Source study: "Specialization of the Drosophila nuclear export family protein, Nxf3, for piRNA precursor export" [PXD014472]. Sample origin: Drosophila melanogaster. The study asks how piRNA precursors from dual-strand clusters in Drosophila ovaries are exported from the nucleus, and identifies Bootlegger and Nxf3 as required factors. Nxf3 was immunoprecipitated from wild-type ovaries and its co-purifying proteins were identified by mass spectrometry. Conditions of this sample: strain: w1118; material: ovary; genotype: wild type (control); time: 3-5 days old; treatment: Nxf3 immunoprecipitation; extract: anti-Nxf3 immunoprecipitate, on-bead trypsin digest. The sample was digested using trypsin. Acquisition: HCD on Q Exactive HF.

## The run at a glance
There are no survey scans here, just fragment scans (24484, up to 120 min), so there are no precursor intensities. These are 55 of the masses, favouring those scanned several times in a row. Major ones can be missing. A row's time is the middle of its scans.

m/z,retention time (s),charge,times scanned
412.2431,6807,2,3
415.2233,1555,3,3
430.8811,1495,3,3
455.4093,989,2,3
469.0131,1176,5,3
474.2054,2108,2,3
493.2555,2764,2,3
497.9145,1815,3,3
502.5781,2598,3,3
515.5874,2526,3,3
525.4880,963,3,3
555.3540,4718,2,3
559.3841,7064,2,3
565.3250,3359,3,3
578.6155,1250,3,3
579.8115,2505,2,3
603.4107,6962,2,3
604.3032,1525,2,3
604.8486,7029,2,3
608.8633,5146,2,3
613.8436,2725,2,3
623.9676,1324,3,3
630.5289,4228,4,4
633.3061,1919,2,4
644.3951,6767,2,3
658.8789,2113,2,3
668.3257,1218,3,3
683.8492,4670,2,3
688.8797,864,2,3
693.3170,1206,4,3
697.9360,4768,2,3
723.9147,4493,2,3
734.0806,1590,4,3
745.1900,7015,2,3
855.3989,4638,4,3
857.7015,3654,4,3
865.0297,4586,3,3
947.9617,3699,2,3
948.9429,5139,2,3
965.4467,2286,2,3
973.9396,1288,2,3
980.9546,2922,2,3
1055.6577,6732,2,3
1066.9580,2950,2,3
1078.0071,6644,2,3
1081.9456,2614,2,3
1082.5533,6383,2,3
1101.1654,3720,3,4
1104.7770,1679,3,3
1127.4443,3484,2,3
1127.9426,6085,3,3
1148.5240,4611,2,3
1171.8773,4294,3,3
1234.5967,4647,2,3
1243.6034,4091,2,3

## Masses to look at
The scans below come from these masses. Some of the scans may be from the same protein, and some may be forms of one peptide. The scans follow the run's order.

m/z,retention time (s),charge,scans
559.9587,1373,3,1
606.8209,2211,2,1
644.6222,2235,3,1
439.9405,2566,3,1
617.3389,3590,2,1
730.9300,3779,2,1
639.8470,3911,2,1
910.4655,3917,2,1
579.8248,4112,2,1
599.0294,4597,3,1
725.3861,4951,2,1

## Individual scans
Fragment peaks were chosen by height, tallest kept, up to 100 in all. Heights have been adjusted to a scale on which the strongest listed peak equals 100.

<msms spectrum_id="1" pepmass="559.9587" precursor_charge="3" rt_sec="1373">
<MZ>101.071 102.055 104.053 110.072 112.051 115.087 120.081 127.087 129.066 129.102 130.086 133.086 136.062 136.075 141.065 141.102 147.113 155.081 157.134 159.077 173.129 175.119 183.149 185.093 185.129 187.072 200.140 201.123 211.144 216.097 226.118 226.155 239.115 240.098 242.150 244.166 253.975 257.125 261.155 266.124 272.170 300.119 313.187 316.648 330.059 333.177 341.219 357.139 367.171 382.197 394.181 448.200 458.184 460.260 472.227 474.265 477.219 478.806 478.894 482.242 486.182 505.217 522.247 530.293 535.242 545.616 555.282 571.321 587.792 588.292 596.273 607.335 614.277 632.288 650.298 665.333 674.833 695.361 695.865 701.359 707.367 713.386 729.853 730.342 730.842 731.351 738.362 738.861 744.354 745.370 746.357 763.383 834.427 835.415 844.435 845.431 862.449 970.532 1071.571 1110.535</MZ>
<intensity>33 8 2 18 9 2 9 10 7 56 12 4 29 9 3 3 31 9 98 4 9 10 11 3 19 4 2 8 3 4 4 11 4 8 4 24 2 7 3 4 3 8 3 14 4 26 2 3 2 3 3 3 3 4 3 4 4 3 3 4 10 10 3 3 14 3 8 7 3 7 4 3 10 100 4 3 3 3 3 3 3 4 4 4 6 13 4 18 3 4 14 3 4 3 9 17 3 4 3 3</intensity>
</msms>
Peak labels: 147.113 (y1), 333.177 (y3), 448.200 (y4), 535.242 (y5), 632.288 (y6), 316.648 (y6^2), 731.351 (y7), 844.435 (y8), 555.282 (y10^2), 185.129 (b2), 313.187 (b3), 834.427 (b7), 474.265 (b8^2), 129.102 (y1-H2O), 130.086 (y1-NH3), 614.277 (y6-H2O), 674.833 (y12-NH3^2), 738.362 (y13-H2O^2), 738.861 (y13-NH3^2), 157.134 (a2), 159.077 (internal GE-CO), 185.093 (internal PS), 187.072 (internal GE), 242.150 (internal IQ), 257.125 (internal QQ), 266.124 (internal QH), 300.119 (internal PSD), 341.219 (internal QLV), 357.139 (internal PSDG), 394.181 (internal QQH), 486.182 (internal PSDGE), 101.071 (imm Q), 102.055 (imm E), 110.072 (imm H)
First choice: AIQQQHQLVPSDGEK (99%)

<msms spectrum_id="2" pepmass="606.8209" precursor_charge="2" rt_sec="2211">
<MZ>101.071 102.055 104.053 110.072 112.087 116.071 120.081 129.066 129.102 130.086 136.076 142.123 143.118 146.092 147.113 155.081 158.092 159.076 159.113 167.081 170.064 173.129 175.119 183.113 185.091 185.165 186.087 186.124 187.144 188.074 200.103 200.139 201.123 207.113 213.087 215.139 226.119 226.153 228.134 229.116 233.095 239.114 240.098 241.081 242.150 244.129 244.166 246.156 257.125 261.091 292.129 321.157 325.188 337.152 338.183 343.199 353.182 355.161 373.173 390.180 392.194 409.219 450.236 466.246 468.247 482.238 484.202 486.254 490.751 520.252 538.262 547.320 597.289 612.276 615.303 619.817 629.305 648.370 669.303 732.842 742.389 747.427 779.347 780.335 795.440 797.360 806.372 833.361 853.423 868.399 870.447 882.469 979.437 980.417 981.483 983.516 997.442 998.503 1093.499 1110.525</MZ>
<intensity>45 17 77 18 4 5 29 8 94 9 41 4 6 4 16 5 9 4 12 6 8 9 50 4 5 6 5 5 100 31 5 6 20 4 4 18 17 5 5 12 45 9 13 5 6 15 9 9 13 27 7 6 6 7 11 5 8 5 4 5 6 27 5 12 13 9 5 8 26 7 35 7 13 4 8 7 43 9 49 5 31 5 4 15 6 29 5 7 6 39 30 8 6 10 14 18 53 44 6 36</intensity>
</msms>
Peak labels: 175.119 (y1), 338.183 (y2), 466.246 (y3), 629.305 (y4), 742.389 (y5), 870.447 (y6), 998.503 (y7), 215.139 (b2), 343.199 (b3), 158.092 (y1-NH3), 321.157 (y2-NH3), 612.276 (y4-NH3), 853.423 (y6-NH3), 981.483 (y7-NH3), 325.188 (b3-H2O), 187.144 (a2), 101.071 (imm Q), 112.087 (imm R-NH3), 136.076 (imm Y)
First choice: TIQQIYQYR (99%)

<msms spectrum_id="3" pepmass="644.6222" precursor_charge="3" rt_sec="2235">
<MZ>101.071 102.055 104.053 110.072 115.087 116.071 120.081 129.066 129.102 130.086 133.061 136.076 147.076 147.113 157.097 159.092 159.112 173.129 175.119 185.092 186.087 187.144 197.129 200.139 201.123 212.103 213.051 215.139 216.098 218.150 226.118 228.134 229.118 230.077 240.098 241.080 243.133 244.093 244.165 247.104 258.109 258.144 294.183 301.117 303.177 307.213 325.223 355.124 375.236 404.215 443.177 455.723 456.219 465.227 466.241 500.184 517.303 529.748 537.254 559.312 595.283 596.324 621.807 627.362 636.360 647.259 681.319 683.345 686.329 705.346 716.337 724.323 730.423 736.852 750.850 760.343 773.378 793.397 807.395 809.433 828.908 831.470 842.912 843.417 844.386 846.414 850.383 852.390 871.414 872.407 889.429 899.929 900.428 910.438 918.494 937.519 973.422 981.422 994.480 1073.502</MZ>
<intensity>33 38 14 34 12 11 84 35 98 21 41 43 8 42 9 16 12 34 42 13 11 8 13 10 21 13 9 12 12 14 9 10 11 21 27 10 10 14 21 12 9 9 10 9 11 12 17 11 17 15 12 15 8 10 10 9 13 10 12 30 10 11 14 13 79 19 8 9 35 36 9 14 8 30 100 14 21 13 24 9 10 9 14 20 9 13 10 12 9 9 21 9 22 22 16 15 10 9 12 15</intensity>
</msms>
Peak labels: 175.119 (y1), 375.236 (y3), 773.378 (y7), 910.438 (y8), 455.723 (y8^2), 1073.502 (y9), 537.254 (y9^2), 716.337 (y12^2), 258.109 (b2), 240.098 (b2-H2O), 241.080 (b2-NH3), 355.124 (b3-H2O), 102.055 (a1), 101.071 (imm Q), 110.072 (imm H), 136.076 (imm Y), 159.092 (imm W)
First choice: EQDQATWYHEGPDSLR (90%)

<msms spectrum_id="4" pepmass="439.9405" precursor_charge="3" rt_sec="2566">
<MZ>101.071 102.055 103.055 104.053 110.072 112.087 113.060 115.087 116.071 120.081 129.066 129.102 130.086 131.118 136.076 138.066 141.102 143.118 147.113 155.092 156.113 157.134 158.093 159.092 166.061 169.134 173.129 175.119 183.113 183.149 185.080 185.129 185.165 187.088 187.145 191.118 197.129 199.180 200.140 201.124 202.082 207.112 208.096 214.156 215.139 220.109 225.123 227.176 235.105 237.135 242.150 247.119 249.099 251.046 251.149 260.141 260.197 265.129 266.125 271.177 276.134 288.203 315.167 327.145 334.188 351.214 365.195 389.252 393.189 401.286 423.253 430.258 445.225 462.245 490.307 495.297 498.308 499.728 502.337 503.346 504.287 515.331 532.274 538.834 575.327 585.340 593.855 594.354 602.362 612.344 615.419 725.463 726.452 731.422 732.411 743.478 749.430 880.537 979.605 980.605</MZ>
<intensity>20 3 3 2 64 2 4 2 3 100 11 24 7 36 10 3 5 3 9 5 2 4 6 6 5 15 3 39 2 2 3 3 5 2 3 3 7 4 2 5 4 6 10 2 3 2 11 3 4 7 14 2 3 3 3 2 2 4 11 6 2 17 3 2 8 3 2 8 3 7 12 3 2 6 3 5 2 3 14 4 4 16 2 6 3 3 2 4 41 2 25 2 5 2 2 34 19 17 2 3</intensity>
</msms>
Peak labels: 175.119 (y1), 288.203 (y2), 389.252 (y3), 502.337 (y4), 615.419 (y5), 743.478 (y6), 880.537 (y7), 979.605 (y8), 490.307 (y8^2), 538.834 (y9^2), 242.150 (b2), 575.327 (b5), 158.093 (y1-NH3), 271.177 (y2-NH3), 725.463 (y6-H2O), 726.452 (y6-NH3), 593.855 (y10-H2O^2), 594.354 (y10-NH3^2), 225.123 (b2-NH3), 214.156 (a2), 334.188 (internal PVH), 365.195 (internal VHQ), 462.245 (internal QPVH), 101.071 (imm Q), 110.072 (imm H), 112.087 (imm R-NH3), 980.605 (y8+i)
First choice: LQPVHQILTLR (99%)

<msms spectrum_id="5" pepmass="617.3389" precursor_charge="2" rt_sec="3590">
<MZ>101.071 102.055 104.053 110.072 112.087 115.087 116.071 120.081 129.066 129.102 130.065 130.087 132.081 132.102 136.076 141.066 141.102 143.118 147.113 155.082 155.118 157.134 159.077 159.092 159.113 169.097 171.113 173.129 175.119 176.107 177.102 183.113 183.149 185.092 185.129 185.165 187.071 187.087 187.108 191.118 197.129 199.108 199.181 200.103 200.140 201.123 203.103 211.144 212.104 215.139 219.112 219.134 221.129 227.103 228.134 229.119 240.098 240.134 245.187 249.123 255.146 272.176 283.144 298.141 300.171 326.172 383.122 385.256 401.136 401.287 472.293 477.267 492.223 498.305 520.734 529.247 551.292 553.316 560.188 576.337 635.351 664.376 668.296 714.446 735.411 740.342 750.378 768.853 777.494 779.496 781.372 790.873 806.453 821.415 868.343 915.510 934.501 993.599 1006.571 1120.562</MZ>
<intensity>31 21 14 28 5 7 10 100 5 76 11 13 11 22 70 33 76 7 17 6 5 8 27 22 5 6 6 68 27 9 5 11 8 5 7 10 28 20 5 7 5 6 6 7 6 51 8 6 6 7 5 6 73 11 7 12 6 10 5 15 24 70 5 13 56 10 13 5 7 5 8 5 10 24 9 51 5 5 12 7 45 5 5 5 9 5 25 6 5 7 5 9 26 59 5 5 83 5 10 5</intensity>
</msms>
Peak labels: 175.119 (y1), 272.176 (y2), 385.256 (y3), 472.293 (y4), 635.351 (y5), 750.378 (y6), 821.415 (y7), 934.501 (y8), 300.171 (b2), 255.146 (y2-NH3), 112.087 (imm R-NH3), 136.076 (imm Y), 159.092 (imm W)
First choice: LWLADYSLPR (99%)

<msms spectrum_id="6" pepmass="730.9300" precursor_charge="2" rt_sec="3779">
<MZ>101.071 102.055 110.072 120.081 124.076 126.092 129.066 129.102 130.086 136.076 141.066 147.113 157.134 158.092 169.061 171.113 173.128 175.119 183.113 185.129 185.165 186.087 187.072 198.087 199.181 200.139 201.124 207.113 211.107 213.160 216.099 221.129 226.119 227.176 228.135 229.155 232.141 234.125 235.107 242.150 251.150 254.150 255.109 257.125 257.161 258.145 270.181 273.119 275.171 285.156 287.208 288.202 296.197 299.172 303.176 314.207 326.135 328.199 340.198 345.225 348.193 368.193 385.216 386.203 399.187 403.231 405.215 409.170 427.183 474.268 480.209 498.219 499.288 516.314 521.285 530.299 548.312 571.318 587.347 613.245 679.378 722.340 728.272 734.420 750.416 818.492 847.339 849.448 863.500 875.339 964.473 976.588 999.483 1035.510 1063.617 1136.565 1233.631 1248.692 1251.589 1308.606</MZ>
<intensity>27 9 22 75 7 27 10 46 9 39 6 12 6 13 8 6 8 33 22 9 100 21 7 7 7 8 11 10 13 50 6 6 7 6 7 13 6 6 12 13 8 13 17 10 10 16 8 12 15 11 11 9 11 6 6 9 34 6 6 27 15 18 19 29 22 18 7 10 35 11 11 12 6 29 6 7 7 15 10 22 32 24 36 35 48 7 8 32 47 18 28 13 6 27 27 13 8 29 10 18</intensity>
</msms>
Peak labels: 147.113 (y1), 275.171 (y2), 403.231 (y3), 516.314 (y4), 679.378 (y5), 750.416 (y6), 863.500 (y7), 976.588 (y8), 1063.617 (y9), 1248.692 (y11), 213.160 (b2), 270.181 (b3), 129.102 (y1-H2O), 130.086 (y1-NH3), 257.161 (y2-H2O), 258.145 (y2-NH3), 386.203 (y3-NH3), 499.288 (y4-NH3), 185.165 (a2), 255.109 (internal GQS-H2O), 273.119 (internal GQS), 285.156 (internal VGQ), 296.197 (internal SII-H2O), 314.207 (internal SII), 348.193 (internal IAY), 405.215 (internal YLQ), 101.071 (imm Q), 136.076 (imm Y)
First choice: LVGQSIIAYLQQK (99%)

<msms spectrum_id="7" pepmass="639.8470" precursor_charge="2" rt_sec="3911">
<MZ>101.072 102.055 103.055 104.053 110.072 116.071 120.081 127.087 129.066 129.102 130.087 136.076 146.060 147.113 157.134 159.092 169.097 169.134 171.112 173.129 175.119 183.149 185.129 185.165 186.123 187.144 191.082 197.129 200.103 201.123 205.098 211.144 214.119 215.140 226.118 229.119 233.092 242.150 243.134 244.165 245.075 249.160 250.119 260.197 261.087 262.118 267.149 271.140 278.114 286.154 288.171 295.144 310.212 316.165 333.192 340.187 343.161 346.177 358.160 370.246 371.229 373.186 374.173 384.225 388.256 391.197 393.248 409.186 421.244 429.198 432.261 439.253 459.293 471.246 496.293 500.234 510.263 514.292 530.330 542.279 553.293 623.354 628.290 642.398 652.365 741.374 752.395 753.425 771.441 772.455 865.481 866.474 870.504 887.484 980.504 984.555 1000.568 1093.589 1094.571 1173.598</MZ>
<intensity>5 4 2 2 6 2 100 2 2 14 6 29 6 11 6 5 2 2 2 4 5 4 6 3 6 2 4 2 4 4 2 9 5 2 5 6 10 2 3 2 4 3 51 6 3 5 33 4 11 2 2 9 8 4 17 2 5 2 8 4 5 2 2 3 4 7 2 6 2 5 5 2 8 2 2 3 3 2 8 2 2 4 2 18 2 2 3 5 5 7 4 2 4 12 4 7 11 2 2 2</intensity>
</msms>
Peak labels: 147.113 (y1), 333.192 (y2), 432.261 (y3), 642.398 (y5), 771.441 (y6), 870.504 (y7), 984.555 (y8), 295.144 (b2), 409.186 (b3), 129.102 (y1-H2O), 130.087 (y1-NH3), 316.165 (y2-NH3), 753.425 (y6-H2O), 267.149 (a2), 310.212 (internal PLV), 340.187 (internal EPL), 343.161 (internal NVE), 439.253 (internal VEPL), 496.293 (internal PLVW), 102.055 (imm E), 120.081 (imm F), 159.092 (imm W)
First choice: FFNVEPLVWK (99%)

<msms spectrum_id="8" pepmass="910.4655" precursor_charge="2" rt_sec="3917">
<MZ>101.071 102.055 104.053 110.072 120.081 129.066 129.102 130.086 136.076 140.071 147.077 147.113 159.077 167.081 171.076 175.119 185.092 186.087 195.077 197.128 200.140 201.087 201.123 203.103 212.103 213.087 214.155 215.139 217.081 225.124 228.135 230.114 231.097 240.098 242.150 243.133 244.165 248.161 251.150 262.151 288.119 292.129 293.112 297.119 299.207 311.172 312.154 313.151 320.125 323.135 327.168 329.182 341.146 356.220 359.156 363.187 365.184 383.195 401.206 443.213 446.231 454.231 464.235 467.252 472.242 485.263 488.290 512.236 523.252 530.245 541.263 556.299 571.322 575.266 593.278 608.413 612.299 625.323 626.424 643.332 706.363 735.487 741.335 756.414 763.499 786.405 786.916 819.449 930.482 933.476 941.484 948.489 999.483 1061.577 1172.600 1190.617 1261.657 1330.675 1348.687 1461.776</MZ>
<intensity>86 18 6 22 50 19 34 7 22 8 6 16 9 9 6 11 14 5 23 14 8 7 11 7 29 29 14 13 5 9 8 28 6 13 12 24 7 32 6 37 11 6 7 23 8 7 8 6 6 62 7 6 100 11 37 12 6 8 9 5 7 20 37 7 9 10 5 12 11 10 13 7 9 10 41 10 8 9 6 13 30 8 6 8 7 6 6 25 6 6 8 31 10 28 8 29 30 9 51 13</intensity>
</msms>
Peak labels: 147.113 (y1), 248.161 (y2), 363.187 (y3), 464.235 (y4), 593.278 (y5), 706.363 (y6), 819.449 (y7), 948.489 (y8), 1061.577 (y9), 1190.617 (y10), 1261.657 (y11), 1348.687 (y12), 1461.776 (y13), 231.097 (b2), 359.156 (b3), 472.242 (b4), 129.102 (y1-H2O), 130.086 (y1-NH3), 575.266 (y5-H2O), 930.482 (y8-H2O), 1172.600 (y10-H2O), 1330.675 (y12-H2O), 786.405 (y14-H2O^2), 213.087 (b2-H2O), 341.146 (b3-H2O), 454.231 (b4-H2O), 541.263 (b5-H2O), 612.299 (b6-H2O), 741.335 (b7-H2O), 102.055 (a1), 203.103 (a2), 159.077 (internal SA), 201.087 (internal AE), 201.123 (internal LS), 212.103 (internal TQ-H2O), 214.155 (internal QL-CO), 215.139 (internal EI-CO), 217.081 (internal TD), 225.124 (internal EI-H2O), 230.114 (internal TQ), 242.150 (internal QL), 243.133 (internal EI), 288.119 (internal SAE), 311.172 (internal QLS-H2O), 329.182 (internal QLS), 356.220 (internal IEL), 401.206 (internal LSAE), 443.213 (internal AEIE), 485.263 (internal EIEL), 101.071 (imm Q)
First choice: ETQLSAEIELLETDTK (99%)

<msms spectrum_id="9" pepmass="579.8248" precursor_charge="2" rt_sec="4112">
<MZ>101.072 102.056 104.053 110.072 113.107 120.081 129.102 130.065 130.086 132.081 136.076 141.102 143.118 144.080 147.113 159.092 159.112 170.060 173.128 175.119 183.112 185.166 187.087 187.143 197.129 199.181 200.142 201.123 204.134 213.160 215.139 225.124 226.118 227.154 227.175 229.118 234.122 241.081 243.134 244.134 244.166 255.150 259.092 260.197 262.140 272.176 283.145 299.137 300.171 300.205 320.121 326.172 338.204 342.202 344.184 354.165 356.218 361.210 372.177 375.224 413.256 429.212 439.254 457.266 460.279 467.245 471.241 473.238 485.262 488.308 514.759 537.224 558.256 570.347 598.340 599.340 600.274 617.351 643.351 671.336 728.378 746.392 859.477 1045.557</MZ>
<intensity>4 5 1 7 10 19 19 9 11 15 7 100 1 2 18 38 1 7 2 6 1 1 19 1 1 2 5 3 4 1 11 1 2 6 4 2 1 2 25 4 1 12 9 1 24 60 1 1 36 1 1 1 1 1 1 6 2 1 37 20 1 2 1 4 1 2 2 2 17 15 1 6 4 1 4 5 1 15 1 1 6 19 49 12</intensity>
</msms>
Peak labels: 147.113 (y1), 262.140 (y2), 375.224 (y3), 488.308 (y4), 617.351 (y5), 746.392 (y6), 859.477 (y7), 1045.557 (y8), 300.171 (b2), 413.256 (b3), 671.336 (b5), 129.102 (y1-H2O), 130.086 (y1-NH3), 599.340 (y5-H2O), 728.378 (y6-H2O), 272.176 (a2), 199.181 (internal LL-CO), 201.123 (internal LD-CO), 215.139 (internal LE-CO), 225.124 (internal LE-H2O), 227.175 (internal LL), 229.118 (internal LD), 241.081 (internal EE-H2O), 243.134 (internal LE), 259.092 (internal EE), 338.204 (internal ELL-H2O), 342.202 (internal LLD), 354.165 (internal LEE-H2O), 356.218 (internal ELL), 372.177 (internal LEE), 429.212 (internal WLE), 485.262 (internal LEEL), 558.256 (internal WLEE), 102.056 (imm E), 159.092 (imm W)
First choice: IWLEELLDK (99%)

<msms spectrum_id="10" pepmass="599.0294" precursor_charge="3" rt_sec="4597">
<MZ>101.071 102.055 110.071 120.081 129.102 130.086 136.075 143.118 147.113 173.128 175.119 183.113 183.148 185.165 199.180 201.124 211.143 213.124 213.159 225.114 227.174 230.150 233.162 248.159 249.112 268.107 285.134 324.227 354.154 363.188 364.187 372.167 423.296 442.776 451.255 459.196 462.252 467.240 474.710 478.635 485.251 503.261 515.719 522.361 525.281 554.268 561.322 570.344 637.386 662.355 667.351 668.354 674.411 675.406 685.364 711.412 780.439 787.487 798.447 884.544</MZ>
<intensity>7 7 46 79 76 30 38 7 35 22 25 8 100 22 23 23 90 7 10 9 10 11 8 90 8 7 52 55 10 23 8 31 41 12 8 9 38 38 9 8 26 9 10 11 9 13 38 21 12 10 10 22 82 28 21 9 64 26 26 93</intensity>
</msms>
Peak labels: 147.113 (y1), 248.159 (y2), 363.188 (y3), 462.252 (y4), 561.322 (y5), 674.411 (y6), 787.487 (y7), 884.544 (y8), 442.776 (y8^2), 285.134 (b2), 372.167 (b3), 485.251 (b4), 711.412 (b6), 798.447 (b7), 129.102 (y1-H2O), 130.086 (y1-NH3), 230.150 (y2-H2O), 354.154 (b3-H2O), 467.240 (b4-H2O), 780.439 (b7-H2O), 173.128 (internal SI-CO), 183.113 (internal SI-H2O), 183.148 (internal IP-CO), 185.165 (internal LV-CO), 199.180 (internal IL-CO), 201.124 (internal SI), 211.143 (internal IP), 213.159 (internal LV), 227.174 (internal IL), 324.227 (internal IPL), 423.296 (internal PLLV), 522.361 (internal PLLVV), 637.386 (internal PLLVVD), 110.071 (imm H), 120.081 (imm F)
First choice: FHSILISIPLLVVDTK (99%)

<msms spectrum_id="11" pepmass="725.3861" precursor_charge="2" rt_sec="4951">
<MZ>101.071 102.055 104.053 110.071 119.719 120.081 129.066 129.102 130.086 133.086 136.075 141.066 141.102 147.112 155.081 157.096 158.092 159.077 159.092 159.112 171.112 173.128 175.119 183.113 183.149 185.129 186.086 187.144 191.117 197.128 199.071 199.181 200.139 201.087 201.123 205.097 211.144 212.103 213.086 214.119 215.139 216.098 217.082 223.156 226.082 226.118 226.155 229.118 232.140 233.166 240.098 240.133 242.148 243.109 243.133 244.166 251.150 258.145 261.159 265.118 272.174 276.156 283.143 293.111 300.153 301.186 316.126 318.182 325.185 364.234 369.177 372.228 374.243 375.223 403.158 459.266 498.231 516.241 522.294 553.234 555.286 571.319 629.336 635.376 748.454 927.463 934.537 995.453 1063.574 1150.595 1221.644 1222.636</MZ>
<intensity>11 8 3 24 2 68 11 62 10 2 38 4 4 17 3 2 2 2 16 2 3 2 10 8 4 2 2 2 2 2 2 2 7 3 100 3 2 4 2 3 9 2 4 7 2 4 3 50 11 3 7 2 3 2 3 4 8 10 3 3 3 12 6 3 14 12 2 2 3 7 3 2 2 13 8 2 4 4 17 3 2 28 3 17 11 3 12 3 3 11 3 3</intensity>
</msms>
Peak labels: 147.112 (y1), 276.156 (y2), 375.223 (y3), 522.294 (y4), 635.376 (y5), 748.454 (y6), 934.537 (y7), 1063.574 (y8), 1150.595 (y9), 1221.644 (y10), 229.118 (b2), 300.153 (b3), 129.102 (y1-H2O), 130.086 (y1-NH3), 258.145 (y2-H2O), 459.266 (y7-NH3^2), 369.177 (b4-H2O), 201.123 (a2), 141.066 (internal AS-H2O), 159.077 (internal AS), 185.129 (internal LA), 199.071 (internal SE-H2O), 217.082 (internal SE), 233.166 (internal LF-CO), 261.159 (internal LF), 316.126 (internal EW), 374.243 (internal ILF), 403.158 (internal SEW), 516.241 (internal SEWI), 102.055 (imm E), 120.081 (imm F), 159.092 (imm W)
First choice: DLASEWILFVEK (99%)

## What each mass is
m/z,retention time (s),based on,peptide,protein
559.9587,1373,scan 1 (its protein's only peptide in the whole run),AIQQQHQLVPSDGEK,CBF1-interacting co-repressor CIR N-terminal domain-containing protein (Q9VVU4) (rests on one peptide)
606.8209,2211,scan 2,TIQQIYQYR,Dcr-2
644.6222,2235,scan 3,EQDQATWYHEGPDSLR,U4-U6-60K
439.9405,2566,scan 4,LQPVHQILTLR,alphaCOP
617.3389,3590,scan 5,LWLADYSLPR,U4-U6-60K
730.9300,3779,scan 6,LVGQSIIAYLQQK,alphaCOP
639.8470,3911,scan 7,FFNVEPLVWK,Nup98-96
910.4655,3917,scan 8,ETQLSAEIELLETDTK,AP-2mu
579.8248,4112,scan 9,IWLEELLDK,Nup98-96
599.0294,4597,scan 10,FHSILISIPLLVVDTK,alphaCOP
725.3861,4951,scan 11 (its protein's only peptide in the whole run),DLASEWILFVEK,FI18001p1 (Q9VX63) (rests on one peptide)

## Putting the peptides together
- Scans 3 and 5: 2 peptides of SD09427p (U4-U6-60K, Q9VVI0). These scans cover residues 190-205 and 209-218 of its 553 residues.
- Scans 4, 6 and 10: 3 peptides of Coatomer subunit alpha (alphaCOP, Q9W0B8). These scans cover residues 619-631, 1039-1054 and 1106-1116 of its 1234 residues.
- Scans 7 and 9: 2 peptides of Nuclear pore complex protein Nup98-Nup96 (Nup98-96, Q9VCH5). These scans cover residues 1185-1194 and 1934-1942 of its 1960 residues.